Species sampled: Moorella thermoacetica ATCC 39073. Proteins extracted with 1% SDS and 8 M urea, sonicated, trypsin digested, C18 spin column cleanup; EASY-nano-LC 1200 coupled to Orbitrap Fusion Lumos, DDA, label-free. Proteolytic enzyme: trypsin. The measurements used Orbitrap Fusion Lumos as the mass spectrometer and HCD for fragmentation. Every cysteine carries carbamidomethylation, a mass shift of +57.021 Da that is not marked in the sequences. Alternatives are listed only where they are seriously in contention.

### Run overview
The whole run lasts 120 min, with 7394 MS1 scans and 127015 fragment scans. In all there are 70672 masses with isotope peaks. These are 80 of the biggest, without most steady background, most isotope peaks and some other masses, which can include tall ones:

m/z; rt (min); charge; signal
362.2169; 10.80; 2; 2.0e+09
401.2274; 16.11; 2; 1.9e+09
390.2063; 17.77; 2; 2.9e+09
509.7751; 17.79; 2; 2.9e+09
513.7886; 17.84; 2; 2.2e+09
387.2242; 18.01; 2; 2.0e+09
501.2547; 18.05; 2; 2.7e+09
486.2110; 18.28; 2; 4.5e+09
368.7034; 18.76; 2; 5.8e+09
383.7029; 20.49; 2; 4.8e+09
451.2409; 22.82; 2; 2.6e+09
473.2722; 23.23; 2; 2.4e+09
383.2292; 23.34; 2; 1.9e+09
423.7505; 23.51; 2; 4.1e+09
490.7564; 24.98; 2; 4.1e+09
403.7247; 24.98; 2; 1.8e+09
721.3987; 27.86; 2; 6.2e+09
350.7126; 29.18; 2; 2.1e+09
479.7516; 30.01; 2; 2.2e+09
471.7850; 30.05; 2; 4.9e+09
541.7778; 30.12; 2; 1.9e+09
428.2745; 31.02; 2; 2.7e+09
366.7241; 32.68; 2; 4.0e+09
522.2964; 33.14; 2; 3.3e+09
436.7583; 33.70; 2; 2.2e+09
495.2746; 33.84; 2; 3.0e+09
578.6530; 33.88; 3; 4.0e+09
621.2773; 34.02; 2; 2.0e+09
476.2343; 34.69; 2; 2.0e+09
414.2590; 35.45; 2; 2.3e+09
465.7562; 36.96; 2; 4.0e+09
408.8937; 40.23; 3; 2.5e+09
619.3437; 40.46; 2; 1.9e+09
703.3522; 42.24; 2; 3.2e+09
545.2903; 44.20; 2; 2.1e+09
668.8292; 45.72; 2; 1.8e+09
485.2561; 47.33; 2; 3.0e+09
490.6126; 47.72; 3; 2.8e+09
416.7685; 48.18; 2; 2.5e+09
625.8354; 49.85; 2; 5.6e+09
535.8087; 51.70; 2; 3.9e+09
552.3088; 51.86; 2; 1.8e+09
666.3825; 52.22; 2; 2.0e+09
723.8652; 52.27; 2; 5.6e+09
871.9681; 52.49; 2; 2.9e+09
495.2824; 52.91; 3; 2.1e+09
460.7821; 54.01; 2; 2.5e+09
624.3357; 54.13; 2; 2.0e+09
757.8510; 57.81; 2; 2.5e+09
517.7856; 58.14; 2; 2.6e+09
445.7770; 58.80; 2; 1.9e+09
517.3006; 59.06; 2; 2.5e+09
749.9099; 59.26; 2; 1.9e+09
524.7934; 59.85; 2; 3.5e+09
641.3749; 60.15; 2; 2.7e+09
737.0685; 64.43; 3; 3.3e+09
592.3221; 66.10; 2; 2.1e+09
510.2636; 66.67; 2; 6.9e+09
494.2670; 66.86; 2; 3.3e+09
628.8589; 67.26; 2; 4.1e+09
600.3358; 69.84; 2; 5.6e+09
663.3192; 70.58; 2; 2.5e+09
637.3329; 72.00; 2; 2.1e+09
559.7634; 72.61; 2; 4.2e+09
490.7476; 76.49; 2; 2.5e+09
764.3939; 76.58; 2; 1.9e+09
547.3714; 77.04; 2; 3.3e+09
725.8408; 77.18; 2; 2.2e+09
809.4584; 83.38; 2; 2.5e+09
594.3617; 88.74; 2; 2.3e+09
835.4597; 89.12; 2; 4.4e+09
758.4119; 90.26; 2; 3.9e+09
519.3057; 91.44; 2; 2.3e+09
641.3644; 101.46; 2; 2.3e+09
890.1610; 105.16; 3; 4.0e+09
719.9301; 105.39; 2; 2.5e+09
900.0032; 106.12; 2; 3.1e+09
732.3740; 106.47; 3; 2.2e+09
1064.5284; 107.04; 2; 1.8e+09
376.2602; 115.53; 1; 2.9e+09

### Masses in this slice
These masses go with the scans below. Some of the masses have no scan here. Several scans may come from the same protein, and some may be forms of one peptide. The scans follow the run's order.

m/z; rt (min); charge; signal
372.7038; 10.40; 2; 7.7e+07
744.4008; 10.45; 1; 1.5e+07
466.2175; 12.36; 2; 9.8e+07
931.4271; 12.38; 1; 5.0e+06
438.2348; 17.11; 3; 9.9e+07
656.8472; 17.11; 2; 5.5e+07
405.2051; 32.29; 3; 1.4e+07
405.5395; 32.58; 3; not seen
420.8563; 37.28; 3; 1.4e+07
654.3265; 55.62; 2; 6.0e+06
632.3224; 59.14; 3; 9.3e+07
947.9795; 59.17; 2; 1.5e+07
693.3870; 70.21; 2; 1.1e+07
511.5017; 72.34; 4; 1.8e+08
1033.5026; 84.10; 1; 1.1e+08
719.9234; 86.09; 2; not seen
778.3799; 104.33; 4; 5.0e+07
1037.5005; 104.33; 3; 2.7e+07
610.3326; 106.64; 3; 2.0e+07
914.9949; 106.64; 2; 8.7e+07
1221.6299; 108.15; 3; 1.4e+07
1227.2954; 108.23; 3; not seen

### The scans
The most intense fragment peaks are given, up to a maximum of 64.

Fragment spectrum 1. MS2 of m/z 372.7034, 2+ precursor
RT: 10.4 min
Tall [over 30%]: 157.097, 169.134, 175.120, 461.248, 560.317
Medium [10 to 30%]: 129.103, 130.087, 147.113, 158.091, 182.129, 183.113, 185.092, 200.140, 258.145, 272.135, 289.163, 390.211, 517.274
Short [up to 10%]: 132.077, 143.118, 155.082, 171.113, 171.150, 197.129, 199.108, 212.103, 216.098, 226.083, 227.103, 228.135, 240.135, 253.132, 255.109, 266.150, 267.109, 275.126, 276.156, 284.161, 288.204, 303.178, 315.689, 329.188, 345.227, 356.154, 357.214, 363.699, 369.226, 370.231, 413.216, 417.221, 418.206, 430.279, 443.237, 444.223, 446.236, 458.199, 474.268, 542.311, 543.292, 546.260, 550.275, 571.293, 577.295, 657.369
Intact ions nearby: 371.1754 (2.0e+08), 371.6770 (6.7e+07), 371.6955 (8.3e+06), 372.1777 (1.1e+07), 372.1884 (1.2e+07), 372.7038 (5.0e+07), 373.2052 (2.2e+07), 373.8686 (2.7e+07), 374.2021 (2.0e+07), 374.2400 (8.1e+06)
Top candidate: SPVATNR
ID confidence: 99%
From: 4Fe-4S ferredoxin, iron-sulfur binding protein (Moth_1194, Q2RJ81)
Peak identities:
mz,ion
175.120,y(1)
289.163,y(2)
390.211,y(3)
461.248,y(4)
560.317,y(5)
657.369,y(6)
329.188,y(6)++
185.092,b(2)
284.161,b(3)
158.091,y(1)-NH3
272.135,y(2)-NH3
443.237,y(4)-H2O
444.223,y(4)-NH3
542.311,y(5)-H2O
543.292,y(5)-NH3
266.150,b(3)-H2O
157.097,a(2)
363.699,p-H2O++
143.118,internal VA-CO
169.134,internal PV-CO
171.113,internal VA
197.129,internal PV
216.098,internal TN

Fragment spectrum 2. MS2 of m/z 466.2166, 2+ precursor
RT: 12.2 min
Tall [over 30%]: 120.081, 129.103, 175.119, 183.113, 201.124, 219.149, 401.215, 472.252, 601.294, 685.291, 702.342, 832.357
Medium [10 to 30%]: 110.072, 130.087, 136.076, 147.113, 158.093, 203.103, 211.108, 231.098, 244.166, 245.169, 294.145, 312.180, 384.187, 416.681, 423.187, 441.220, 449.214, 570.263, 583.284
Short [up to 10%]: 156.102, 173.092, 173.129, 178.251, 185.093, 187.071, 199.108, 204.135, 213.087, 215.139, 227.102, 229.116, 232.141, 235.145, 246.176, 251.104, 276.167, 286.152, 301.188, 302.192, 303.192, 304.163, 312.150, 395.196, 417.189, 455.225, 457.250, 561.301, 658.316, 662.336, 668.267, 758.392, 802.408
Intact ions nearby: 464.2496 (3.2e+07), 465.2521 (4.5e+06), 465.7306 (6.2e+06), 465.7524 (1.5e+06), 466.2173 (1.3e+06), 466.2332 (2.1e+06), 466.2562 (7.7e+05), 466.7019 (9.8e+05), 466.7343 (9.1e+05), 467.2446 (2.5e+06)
Top candidate: VFDEEHR
ID confidence: 99%
From: 4Fe-4S ferredoxin, iron-sulfur binding protein (Moth_1194, Q2RJ81)
Peak identities:
mz,ion
175.119,y(1)
312.180,y(2)
441.220,y(3)
570.263,y(4)
685.291,y(5)
832.357,y(6)
416.681,y(6)++
158.093,y(1)-NH3
668.267,y(5)-NH3
219.149,a(2)
110.072,imm H
120.081,imm F
Probable second peptide in the scan: EVTEAPER (2+), giving b(2) 229.116, y(2) 304.163, y(3) 401.215, y(4) 472.252, y(5) 601.294, y(6) 702.342

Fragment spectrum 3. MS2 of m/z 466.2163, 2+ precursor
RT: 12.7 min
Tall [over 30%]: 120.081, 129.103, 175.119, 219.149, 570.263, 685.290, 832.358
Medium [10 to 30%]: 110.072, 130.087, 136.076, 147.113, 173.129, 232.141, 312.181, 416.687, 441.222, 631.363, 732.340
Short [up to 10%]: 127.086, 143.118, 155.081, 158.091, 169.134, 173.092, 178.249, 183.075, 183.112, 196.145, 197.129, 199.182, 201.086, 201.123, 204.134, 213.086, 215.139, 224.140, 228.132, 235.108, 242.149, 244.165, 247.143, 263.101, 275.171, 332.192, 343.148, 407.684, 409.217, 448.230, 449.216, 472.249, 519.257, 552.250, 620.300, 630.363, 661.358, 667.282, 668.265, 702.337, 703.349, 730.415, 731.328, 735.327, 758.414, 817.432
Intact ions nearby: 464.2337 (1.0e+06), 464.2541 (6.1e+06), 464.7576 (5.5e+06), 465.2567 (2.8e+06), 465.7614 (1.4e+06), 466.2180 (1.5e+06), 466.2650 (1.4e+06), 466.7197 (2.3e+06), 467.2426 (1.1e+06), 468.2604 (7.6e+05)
The same precursor as scan 2 and at about the same time. Shared peaks include that scan's y(1), y(2), y(3), y(4), y(5), y(6) and y(6)++.
Top candidate: VFDEEHR
ID confidence: 99%
From: 4Fe-4S ferredoxin, iron-sulfur binding protein (Moth_1194, Q2RJ81)
Peak identities:
mz,ion
175.119,y(1)
312.181,y(2)
441.222,y(3)
570.263,y(4)
685.290,y(5)
343.148,y(5)++
832.358,y(6)
416.687,y(6)++
247.143,b(2)
158.091,y(1)-NH3
552.250,y(4)-H2O
667.282,y(5)-H2O
668.265,y(5)-NH3
407.684,y(6)-H2O++
219.149,a(2)
235.108,internal FD-CO
263.101,internal FD
110.072,imm H
120.081,imm F

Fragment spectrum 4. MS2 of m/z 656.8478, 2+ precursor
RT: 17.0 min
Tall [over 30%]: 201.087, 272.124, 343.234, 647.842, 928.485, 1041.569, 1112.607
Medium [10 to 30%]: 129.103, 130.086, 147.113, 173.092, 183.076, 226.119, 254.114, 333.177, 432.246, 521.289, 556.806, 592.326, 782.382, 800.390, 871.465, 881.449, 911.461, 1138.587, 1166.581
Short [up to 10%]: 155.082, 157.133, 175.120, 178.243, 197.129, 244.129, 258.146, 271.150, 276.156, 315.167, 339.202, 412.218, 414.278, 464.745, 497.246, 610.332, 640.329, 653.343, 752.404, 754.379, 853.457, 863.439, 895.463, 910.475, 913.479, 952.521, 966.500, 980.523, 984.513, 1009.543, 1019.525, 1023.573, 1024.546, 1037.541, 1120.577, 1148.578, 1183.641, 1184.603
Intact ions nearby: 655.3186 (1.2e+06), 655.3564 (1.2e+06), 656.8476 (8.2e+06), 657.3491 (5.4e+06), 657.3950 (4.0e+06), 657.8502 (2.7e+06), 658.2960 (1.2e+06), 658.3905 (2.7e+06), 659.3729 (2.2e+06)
Top candidate: EAALGGRPEVGEK
ID confidence: 99%
From: 4Fe-4S ferredoxin, iron-sulfur binding protein (Moth_1194, Q2RJ81)
Peak identities:
mz,ion
147.113,y(1)
276.156,y(2)
333.177,y(3)
432.246,y(4)
871.465,y(8)
928.485,y(9)
464.745,y(9)++
1041.569,y(10)
521.289,y(10)++
1112.607,y(11)
556.806,y(11)++
1183.641,y(12)
592.326,y(12)++
201.087,b(2)
272.124,b(3)
752.404,b(8)
881.449,b(9)
980.523,b(10)
1037.541,b(11)
1166.581,b(12)
129.103,y(1)-H2O
130.086,y(1)-NH3
258.146,y(2)-H2O
315.167,y(3)-H2O
640.329,y(6)-H2O
853.457,y(8)-H2O
910.475,y(9)-H2O
911.461,y(9)-NH3
1024.546,y(10)-NH3
183.076,b(2)-H2O
254.114,b(3)-H2O
863.439,b(9)-H2O
1019.525,b(11)-H2O
1148.578,b(12)-H2O
173.092,a(2)
244.129,a(3)
952.521,a(10)
1009.543,a(11)
1138.587,a(12)
647.842,p-H2O++
271.150,internal GGR

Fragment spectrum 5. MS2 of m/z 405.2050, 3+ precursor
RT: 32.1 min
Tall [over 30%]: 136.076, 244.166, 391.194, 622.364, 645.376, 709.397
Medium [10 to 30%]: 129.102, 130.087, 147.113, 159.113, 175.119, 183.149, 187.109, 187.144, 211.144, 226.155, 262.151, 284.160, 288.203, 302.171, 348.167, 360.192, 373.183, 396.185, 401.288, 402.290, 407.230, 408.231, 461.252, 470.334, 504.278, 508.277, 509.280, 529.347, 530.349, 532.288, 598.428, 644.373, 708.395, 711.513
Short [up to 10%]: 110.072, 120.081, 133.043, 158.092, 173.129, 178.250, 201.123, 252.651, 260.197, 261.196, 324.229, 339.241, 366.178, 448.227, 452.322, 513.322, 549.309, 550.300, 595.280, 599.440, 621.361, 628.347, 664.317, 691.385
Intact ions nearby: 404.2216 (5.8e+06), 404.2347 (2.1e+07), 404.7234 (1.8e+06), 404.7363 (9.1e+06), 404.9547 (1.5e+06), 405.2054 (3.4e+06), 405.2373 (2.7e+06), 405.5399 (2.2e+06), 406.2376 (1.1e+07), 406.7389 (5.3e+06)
Top candidate: EVHLACLESR
ID confidence: 99%
From: 4Fe-4S ferredoxin, iron-sulfur binding protein (Moth_1194, Q2RJ81)
Peak identities:
mz,ion
175.119,y(1)
262.151,y(2)
391.194,y(3)
504.278,y(4)
366.178,b(3)
550.300,b(5)
158.092,y(1)-NH3
373.183,y(3)-H2O
348.167,b(3)-H2O
461.252,b(4)-H2O
532.288,b(5)-H2O
201.123,a(2)
110.072,imm H
133.043,imm C(cam)
Probable second peptide in the scan: VSLTYPK (2+), giving y(1) 147.113, b(2) 187.109, y(2) 244.166, y(3) 407.230, y(4) 508.277, y(5) 621.361, y(6) 708.395

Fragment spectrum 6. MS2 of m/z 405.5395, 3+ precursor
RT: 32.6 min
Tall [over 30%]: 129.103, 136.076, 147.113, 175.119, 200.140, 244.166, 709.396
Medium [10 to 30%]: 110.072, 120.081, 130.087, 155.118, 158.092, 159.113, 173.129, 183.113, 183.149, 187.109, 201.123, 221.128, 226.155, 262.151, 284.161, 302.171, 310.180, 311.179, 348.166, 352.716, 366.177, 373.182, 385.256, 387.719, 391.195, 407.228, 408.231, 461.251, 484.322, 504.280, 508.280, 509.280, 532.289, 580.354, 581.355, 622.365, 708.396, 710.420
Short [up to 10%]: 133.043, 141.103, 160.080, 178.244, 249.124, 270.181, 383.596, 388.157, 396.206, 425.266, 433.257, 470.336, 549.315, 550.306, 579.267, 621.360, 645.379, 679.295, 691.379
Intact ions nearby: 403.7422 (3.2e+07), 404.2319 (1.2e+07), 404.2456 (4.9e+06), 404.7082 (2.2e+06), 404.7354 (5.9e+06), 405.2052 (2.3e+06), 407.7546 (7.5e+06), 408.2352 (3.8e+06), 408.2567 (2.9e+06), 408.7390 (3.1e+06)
Top candidate: EVHLACLESR isolated at M+1
ID confidence: 99%
From: 4Fe-4S ferredoxin, iron-sulfur binding protein (Moth_1194, Q2RJ81)
Peak identities:
mz,ion
175.119,y(1)
262.151,y(2)
391.195,y(3)
504.280,y(4)
366.177,b(3)
550.306,b(5)
158.092,y(1)-NH3
373.182,y(3)-H2O
348.166,b(3)-H2O
461.251,b(4)-H2O
532.289,b(5)-H2O
201.123,a(2)
110.072,imm H
133.043,imm C(cam)

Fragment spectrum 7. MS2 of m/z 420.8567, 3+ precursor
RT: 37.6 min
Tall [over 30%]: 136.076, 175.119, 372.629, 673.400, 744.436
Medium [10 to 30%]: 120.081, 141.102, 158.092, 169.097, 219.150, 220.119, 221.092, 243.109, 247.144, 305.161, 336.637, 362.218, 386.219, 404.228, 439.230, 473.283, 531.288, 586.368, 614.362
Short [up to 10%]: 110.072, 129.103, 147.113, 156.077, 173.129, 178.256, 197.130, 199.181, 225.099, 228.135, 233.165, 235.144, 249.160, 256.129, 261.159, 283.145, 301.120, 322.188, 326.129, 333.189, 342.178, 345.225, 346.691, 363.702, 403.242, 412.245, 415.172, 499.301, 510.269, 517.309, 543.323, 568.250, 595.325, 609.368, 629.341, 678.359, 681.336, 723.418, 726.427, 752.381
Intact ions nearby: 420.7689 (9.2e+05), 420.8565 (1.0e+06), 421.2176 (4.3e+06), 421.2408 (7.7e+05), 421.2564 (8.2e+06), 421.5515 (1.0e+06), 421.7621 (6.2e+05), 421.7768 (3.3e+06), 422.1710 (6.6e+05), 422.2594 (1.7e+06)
Top candidate: YLQGEDLATGR, carrying a calcium ion in place of two protons (+37.947 Da) at an undetermined site
ID confidence: 40%
From: 4Fe-4S ferredoxin, iron-sulfur binding protein (Moth_1194, Q2RJ81), if the peptide is right
Peak identities:
mz,ion
175.119,y(1)
333.189,y(3)
404.228,y(4)
517.309,y(5)
158.092,y(1)-NH3
386.219,y(4)-H2O
499.301,y(5)-H2O
249.160,a(2)
415.172,p-NH3+++
136.076,imm Y

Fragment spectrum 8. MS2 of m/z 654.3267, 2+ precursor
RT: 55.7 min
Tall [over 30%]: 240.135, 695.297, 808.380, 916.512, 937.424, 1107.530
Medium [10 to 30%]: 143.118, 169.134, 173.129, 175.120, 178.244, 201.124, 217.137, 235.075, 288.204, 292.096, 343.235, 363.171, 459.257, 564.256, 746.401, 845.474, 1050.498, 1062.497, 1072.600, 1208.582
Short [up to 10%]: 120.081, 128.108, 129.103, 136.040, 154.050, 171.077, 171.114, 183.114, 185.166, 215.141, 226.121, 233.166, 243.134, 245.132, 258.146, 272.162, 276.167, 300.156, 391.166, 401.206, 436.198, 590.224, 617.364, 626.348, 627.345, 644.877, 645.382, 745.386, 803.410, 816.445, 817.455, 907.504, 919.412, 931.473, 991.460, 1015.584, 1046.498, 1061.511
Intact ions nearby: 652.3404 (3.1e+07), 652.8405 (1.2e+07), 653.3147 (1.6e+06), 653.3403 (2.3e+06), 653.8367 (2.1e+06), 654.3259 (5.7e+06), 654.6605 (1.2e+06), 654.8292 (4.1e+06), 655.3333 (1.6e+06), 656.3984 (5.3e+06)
Top candidate: VTGIELMQCTR
ID confidence: 99%
From: 4Fe-4S ferredoxin, iron-sulfur binding protein (Moth_1194, Q2RJ81)
Peak identities:
mz,ion
175.120,y(1)
276.167,y(2)
436.198,y(3)
564.256,y(4)
695.297,y(5)
808.380,y(6)
937.424,y(7)
1107.530,y(9)
1208.582,y(10)
201.124,b(2)
258.146,b(3)
919.412,y(7)-H2O
183.114,b(2)-H2O
240.135,b(3)-H2O
173.129,a(2)
143.118,internal GI-CO
171.114,internal GI
215.141,internal IE-CO
217.137,internal LM-CO
243.134,internal IE
245.132,internal LM
272.162,internal TGI
300.156,internal GIE
401.206,internal TGIE
Probable second peptide in the scan: SM(+15.99)GVAVEELVTR (2+), giving b(2) 235.075, b(3) 292.096, b(4) 391.166, y(5) 617.364, y(6) 746.401, y(7) 845.474, y(8) 916.512, y(9) 1015.584, y(10) 1072.600

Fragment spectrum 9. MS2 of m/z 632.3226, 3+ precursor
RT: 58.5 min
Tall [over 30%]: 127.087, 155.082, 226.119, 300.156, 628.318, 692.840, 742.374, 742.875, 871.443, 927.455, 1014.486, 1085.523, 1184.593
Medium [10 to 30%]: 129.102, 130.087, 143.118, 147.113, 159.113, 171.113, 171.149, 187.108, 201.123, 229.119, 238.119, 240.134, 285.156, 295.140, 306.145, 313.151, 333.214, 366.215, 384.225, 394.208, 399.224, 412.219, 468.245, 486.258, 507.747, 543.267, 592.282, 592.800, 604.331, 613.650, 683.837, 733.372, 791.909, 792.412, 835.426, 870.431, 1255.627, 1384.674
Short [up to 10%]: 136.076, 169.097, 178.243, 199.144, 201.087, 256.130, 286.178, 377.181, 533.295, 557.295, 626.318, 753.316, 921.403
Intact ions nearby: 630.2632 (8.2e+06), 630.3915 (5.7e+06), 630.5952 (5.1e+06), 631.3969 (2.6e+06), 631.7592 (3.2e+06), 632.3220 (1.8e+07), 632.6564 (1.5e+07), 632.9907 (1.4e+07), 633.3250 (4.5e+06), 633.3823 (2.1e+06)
Top candidate: GPASVVEAVASGHEAAESVK
ID confidence: 99%
From: 4Fe-4S ferredoxin, iron-sulfur binding protein (Moth_1194, Q2RJ81)
Peak identities:
mz,ion
147.113,y(1)
333.214,y(3)
533.295,y(5)
604.331,y(6)
733.372,y(7)
870.431,y(8)
927.455,y(9)
1014.486,y(10)
507.747,y(10)++
1085.523,y(11)
543.267,y(11)++
1184.593,y(12)
592.800,y(12)++
1255.627,y(13)
628.318,y(13)++
1384.674,y(14)
692.840,y(14)++
742.374,y(15)++
791.909,y(16)++
835.426,y(17)++
155.082,b(2)
226.119,b(3)
313.151,b(4)
412.219,b(5)
129.102,y(1)-H2O
130.087,y(1)-NH3
683.837,y(14)-H2O++
295.140,b(4)-H2O
394.208,b(5)-H2O
127.087,a(2)
285.156,a(4)
384.225,a(5)
626.318,p-H2O+++
143.118,internal AV-CO
159.113,internal SV-CO
169.097,internal PA
171.113,internal AV
171.149,internal VV-CO
187.108,internal SV
199.144,internal VV
201.087,internal EA
201.123,internal VE-CO
229.119,internal VE
238.119,internal PAS-H2O
256.130,internal PAS
286.178,internal SVV
300.156,internal VEA
399.224,internal VVEA
742.875,y(15)++ isotope
792.412,y(16)++ isotope

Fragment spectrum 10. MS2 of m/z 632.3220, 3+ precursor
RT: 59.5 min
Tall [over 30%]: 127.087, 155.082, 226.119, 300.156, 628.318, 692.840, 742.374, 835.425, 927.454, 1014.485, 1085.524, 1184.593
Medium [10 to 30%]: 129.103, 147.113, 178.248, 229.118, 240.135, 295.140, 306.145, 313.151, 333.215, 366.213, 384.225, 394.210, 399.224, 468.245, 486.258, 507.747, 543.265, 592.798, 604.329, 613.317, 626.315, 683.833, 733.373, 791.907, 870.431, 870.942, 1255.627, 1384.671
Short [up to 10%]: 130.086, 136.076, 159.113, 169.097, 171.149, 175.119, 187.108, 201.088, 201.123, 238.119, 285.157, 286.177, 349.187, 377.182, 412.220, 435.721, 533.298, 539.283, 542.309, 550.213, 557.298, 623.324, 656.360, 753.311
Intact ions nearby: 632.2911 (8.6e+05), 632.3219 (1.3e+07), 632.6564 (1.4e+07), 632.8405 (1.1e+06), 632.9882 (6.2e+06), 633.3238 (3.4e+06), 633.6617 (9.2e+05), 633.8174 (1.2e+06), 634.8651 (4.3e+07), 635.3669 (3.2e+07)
The same precursor as scan 9. Shared peaks include scan 9's y(12)++, y(13), y(13)++, y(14), y(14)++, y(15)++, y(16)++ and y(17)++.
Top candidate: GPASVVEAVASGHEAAESVK
ID confidence: 99%
From: 4Fe-4S ferredoxin, iron-sulfur binding protein (Moth_1194, Q2RJ81)
Peak identities:
mz,ion
147.113,y(1)
333.215,y(3)
533.298,y(5)
604.329,y(6)
733.373,y(7)
870.431,y(8)
435.721,y(8)++
927.454,y(9)
1014.485,y(10)
507.747,y(10)++
1085.524,y(11)
543.265,y(11)++
1184.593,y(12)
592.798,y(12)++
1255.627,y(13)
628.318,y(13)++
1384.671,y(14)
692.840,y(14)++
742.374,y(15)++
791.907,y(16)++
835.425,y(17)++
870.942,y(18)++
613.317,y(19)+++
155.082,b(2)
226.119,b(3)
313.151,b(4)
412.220,b(5)
129.103,y(1)-H2O
130.086,y(1)-NH3
683.833,y(14)-H2O++
295.140,b(4)-H2O
394.210,b(5)-H2O
127.087,a(2)
285.157,a(4)
384.225,a(5)
626.315,p-H2O+++
159.113,internal SV-CO
169.097,internal PA
187.108,internal SV
201.088,internal EA
201.123,internal VE-CO
229.118,internal VE
286.177,internal SVV
300.156,internal VEA
399.224,internal VVEA

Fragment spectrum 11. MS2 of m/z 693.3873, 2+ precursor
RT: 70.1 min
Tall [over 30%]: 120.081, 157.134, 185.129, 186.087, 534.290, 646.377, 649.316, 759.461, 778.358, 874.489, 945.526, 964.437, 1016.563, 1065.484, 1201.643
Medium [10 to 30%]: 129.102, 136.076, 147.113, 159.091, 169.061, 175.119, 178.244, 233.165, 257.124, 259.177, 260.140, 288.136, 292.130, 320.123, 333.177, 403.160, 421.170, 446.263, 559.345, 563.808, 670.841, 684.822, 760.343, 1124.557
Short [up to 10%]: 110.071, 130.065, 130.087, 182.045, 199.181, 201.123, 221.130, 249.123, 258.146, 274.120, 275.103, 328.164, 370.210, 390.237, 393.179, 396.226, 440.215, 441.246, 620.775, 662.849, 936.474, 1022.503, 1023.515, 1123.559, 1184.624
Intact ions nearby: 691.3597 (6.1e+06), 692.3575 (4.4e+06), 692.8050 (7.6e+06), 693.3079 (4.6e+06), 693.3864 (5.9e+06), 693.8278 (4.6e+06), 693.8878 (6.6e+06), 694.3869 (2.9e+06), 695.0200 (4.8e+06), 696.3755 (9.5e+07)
Top candidate: AIGQAADLSLLGEK
ID confidence: 99%
From: 4Fe-4S ferredoxin, iron-sulfur binding protein (Moth_1194, Q2RJ81)
Peak identities:
mz,ion
147.113,y(1)
333.177,y(3)
446.263,y(4)
559.345,y(5)
646.377,y(6)
759.461,y(7)
874.489,y(8)
945.526,y(9)
1016.563,y(10)
1201.643,y(12)
185.129,b(2)
370.210,b(4)
441.246,b(5)
129.102,y(1)-H2O
130.087,y(1)-NH3
258.146,y(2)-H2O
563.808,y(11)-H2O++
1184.624,y(12)-NH3
157.134,a(2)
186.087,internal GQ
201.123,internal LS
257.124,internal GQA
328.164,internal GQAA

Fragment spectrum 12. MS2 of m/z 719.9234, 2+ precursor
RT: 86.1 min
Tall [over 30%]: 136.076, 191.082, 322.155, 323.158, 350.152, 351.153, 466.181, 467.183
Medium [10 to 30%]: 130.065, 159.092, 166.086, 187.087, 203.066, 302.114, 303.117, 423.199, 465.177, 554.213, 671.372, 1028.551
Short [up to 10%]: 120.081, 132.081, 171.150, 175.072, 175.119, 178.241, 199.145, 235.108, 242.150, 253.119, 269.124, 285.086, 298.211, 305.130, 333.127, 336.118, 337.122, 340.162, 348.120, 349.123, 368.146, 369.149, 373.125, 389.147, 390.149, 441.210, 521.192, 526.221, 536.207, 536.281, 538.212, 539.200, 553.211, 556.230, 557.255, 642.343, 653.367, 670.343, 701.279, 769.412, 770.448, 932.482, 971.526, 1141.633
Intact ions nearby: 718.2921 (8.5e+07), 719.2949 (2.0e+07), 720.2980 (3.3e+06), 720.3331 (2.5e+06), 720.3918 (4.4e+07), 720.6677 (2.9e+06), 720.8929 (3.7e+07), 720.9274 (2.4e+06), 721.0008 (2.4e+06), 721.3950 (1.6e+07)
Top candidate: VVVIGGGNVAIDVAR
ID confidence: 90%
From: 4Fe-4S ferredoxin, iron-sulfur binding protein (Moth_1194, Q2RJ81)
Peak identities:
mz,ion
175.119,y(1)
971.526,y(10)
1028.551,y(11)
1141.633,y(12)
199.145,b(2)
298.211,b(3)
171.150,a(2)

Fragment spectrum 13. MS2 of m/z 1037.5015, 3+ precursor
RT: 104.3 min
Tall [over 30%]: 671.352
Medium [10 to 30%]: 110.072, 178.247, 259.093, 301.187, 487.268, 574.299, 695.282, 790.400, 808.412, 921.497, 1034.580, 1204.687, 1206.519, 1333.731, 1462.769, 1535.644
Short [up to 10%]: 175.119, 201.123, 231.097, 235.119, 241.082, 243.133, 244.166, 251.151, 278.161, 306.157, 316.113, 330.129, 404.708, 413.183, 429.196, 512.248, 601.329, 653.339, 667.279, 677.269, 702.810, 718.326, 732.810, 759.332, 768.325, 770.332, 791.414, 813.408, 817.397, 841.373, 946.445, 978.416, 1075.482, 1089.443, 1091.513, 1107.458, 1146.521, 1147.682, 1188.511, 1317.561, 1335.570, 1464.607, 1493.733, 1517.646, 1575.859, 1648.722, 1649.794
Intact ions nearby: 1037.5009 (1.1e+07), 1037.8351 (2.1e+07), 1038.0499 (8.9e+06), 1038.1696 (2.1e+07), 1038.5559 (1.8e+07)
Top candidate: EEMPAHPWEVEEALEEGIILHPSWGPK
ID confidence: 99%
From: 4Fe-4S ferredoxin, iron-sulfur binding protein (Moth_1194, Q2RJ81)
Peak identities:
mz,ion
244.166,y(2)
301.187,y(3)
487.268,y(4)
574.299,y(5)
671.352,y(6)
808.412,y(7)
404.708,y(7)++
921.497,y(8)
1034.580,y(9)
1204.687,y(11)
1333.731,y(12)
1462.769,y(13)
1575.859,y(14)
259.093,b(2)
695.282,b(6)
978.416,b(8)
1107.458,b(9)
1206.519,b(10)
1335.570,b(11)
1464.607,b(12)
732.810,b(12)++
1535.644,b(13)
768.325,b(13)++
1648.722,b(14)
653.339,y(6)-H2O
790.400,y(7)-H2O
241.082,b(2)-H2O
677.269,b(6)-H2O
1089.443,b(9)-H2O
1188.511,b(10)-H2O
1317.561,b(11)-H2O
1517.646,b(13)-H2O
759.332,b(13)-H2O++
231.097,a(2)
235.119,internal HP
243.133,internal LE
251.151,internal LH
306.157,internal PAH
316.113,internal EEG
330.129,internal EEA
413.183,internal PWE
429.196,internal VEEA
512.248,internal PWEV
770.332,internal PWEVEE
110.072,imm H
Probable second peptide in the scan: QIAIGVTTSLFMPDEPLSR (2+), giving y(1) 175.119, y(5) 601.329, y(7) 813.408, y(9) 1091.513, y(13) 1493.733

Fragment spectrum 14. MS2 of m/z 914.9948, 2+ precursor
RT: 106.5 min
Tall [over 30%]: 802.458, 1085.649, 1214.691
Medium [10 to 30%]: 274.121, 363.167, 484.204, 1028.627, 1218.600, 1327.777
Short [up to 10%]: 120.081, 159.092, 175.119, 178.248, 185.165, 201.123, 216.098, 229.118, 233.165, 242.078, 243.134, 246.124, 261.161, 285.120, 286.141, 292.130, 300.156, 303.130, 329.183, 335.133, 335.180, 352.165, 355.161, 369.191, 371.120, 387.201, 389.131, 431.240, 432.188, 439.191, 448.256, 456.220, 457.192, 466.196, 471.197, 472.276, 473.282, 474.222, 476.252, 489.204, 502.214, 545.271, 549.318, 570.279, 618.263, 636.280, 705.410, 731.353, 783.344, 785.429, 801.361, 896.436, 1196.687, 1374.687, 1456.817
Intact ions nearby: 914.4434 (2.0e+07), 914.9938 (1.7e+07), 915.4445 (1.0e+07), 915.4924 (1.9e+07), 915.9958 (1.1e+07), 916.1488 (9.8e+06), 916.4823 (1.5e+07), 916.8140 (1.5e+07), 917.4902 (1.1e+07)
Top candidate: LDGSELEGILPGVNFLR
ID confidence: 99%
From: 4Fe-4S ferredoxin, iron-sulfur binding protein (Moth_1194, Q2RJ81)
Peak identities:
mz,ion
175.119,y(1)
549.318,y(4)
705.410,y(6)
802.458,y(7)
1028.627,y(9)
1085.649,y(10)
1214.691,y(11)
1327.777,y(12)
1456.817,y(13)
229.118,b(2)
286.141,b(3)
502.214,b(5)
801.361,b(8)
785.429,y(7)-NH3
1196.687,y(11)-H2O
355.161,b(4)-H2O
484.204,b(5)-H2O
896.436,b(9)-H2O
201.123,a(2)
474.222,a(5)
233.165,internal FL-CO
243.134,internal EL
261.161,internal FL
300.156,internal LEG
389.131,internal DGSE
120.081,imm F

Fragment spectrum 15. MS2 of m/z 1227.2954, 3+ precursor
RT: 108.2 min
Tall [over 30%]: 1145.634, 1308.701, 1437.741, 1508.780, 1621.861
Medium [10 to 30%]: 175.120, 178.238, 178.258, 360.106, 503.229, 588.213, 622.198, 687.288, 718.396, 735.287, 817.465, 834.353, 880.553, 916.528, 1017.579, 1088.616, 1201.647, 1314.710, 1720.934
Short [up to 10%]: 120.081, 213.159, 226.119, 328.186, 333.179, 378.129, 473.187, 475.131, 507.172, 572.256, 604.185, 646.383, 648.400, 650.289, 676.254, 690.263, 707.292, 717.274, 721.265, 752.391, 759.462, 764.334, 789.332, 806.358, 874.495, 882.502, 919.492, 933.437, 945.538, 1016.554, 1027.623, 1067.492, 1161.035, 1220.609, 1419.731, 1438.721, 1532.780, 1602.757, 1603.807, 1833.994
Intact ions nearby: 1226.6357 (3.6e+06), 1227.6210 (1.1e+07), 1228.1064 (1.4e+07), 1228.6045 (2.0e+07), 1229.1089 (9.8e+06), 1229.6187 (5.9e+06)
Top candidate: FNPQYNPEVTQTLTADTIIM(+15.99)AIGQAADLSLLGEK isolated at M+1
ID confidence: 90%
From: 4Fe-4S ferredoxin, iron-sulfur binding protein (Moth_1194, Q2RJ81)
Peak identities:
mz,ion
333.179,y(3)
646.383,y(6)
759.462,y(7)
874.495,y(8)
945.538,y(9)
1016.554,y(10)
1201.647,y(12)
1314.710,y(13)
1532.780,y(15)
650.289,b(5)
764.334,b(6)
120.081,imm F

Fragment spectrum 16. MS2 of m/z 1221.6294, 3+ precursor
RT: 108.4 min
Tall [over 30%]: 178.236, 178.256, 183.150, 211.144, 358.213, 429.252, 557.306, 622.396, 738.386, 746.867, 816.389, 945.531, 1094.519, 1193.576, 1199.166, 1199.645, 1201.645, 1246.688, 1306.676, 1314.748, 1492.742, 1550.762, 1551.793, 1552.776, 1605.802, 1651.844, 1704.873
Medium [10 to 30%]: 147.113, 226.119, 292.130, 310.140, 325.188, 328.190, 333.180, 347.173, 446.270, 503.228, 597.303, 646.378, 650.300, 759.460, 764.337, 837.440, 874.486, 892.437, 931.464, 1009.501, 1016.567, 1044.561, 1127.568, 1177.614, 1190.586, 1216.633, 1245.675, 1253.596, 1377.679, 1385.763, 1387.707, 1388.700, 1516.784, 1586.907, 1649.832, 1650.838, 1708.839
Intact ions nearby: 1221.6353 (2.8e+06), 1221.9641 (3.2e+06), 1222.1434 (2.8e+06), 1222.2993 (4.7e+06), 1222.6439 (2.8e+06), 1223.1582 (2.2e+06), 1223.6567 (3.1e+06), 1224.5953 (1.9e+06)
Compared with scan 11, the neutral mass is about 2277.11 Da heavier. Recurring here: scan 11's y(1), y(3), y(6), y(7), y(8), y(9), y(10) and y(12).
Top candidate: FNPQYNPEVTQTLTADTIIMAIGQAADLSLLGEK
ID confidence: 90%
From: 4Fe-4S ferredoxin, iron-sulfur binding protein (Moth_1194, Q2RJ81)
Peak identities:
mz,ion
147.113,y(1)
333.180,y(3)
646.378,y(6)
759.460,y(7)
874.486,y(8)
945.531,y(9)
1016.567,y(10)
1201.645,y(12)
1314.748,y(13)
1385.763,y(14)
1516.784,y(15)
650.300,b(5)
764.337,b(6)

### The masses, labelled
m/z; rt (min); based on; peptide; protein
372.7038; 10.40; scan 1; SPVATNR; 4Fe-4S ferredoxin, iron-sulfur binding protein (Q2RJ81)
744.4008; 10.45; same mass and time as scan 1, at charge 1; SPVATNR; 4Fe-4S ferredoxin, iron-sulfur binding protein (Q2RJ81)
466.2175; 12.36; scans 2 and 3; VFDEEHR; 4Fe-4S ferredoxin, iron-sulfur binding protein (Q2RJ81)
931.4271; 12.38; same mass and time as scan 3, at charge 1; VFDEEHR; 4Fe-4S ferredoxin, iron-sulfur binding protein (Q2RJ81)
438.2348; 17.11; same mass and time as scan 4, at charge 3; EAALGGRPEVGEK; 4Fe-4S ferredoxin, iron-sulfur binding protein (Q2RJ81)
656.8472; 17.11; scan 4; EAALGGRPEVGEK; 4Fe-4S ferredoxin, iron-sulfur binding protein (Q2RJ81)
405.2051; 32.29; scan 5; EVHLACLESR; 4Fe-4S ferredoxin, iron-sulfur binding protein (Q2RJ81)
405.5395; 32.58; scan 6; EVHLACLESR isolated at M+1; 4Fe-4S ferredoxin, iron-sulfur binding protein (Q2RJ81)
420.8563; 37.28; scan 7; YLQGEDLATGR, carrying a calcium ion in place of two protons (+37.947 Da) at an undetermined site (only a guess); 4Fe-4S ferredoxin, iron-sulfur binding protein (Q2RJ81), if the peptide is right
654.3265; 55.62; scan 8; VTGIELMQCTR; 4Fe-4S ferredoxin, iron-sulfur binding protein (Q2RJ81)
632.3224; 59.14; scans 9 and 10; GPASVVEAVASGHEAAESVK; 4Fe-4S ferredoxin, iron-sulfur binding protein (Q2RJ81)
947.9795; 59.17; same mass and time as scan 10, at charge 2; GPASVVEAVASGHEAAESVK; 4Fe-4S ferredoxin, iron-sulfur binding protein (Q2RJ81)
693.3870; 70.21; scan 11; AIGQAADLSLLGEK; 4Fe-4S ferredoxin, iron-sulfur binding protein (Q2RJ81)
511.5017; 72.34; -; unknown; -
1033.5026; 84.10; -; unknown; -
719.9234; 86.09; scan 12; VVVIGGGNVAIDVAR; 4Fe-4S ferredoxin, iron-sulfur binding protein (Q2RJ81)
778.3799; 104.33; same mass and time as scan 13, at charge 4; EEMPAHPWEVEEALEEGIILHPSWGPK; 4Fe-4S ferredoxin, iron-sulfur binding protein (Q2RJ81)
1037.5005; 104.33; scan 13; EEMPAHPWEVEEALEEGIILHPSWGPK; 4Fe-4S ferredoxin, iron-sulfur binding protein (Q2RJ81)
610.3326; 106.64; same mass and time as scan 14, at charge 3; LDGSELEGILPGVNFLR; 4Fe-4S ferredoxin, iron-sulfur binding protein (Q2RJ81)
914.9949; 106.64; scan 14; LDGSELEGILPGVNFLR; 4Fe-4S ferredoxin, iron-sulfur binding protein (Q2RJ81)
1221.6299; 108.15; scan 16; FNPQYNPEVTQTLTADTIIMAIGQAADLSLLGEK; 4Fe-4S ferredoxin, iron-sulfur binding protein (Q2RJ81)
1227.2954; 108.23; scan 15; FNPQYNPEVTQTLTADTIIM(+15.99)AIGQAADLSLLGEK isolated at M+1; 4Fe-4S ferredoxin, iron-sulfur binding protein (Q2RJ81)

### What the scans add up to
- Scans 1, 2, 3, 4, 5, 6, 8, 9, 10, 11, 12, 13, 14, 15 and 16: 11 peptides of 4Fe-4S ferredoxin, iron-sulfur binding protein (Moth_1194, Q2RJ81). These scans cover residues 359-403, 412-448, 457-515 and 541-560 of its 1487 residues. Scan 7 may belong here too.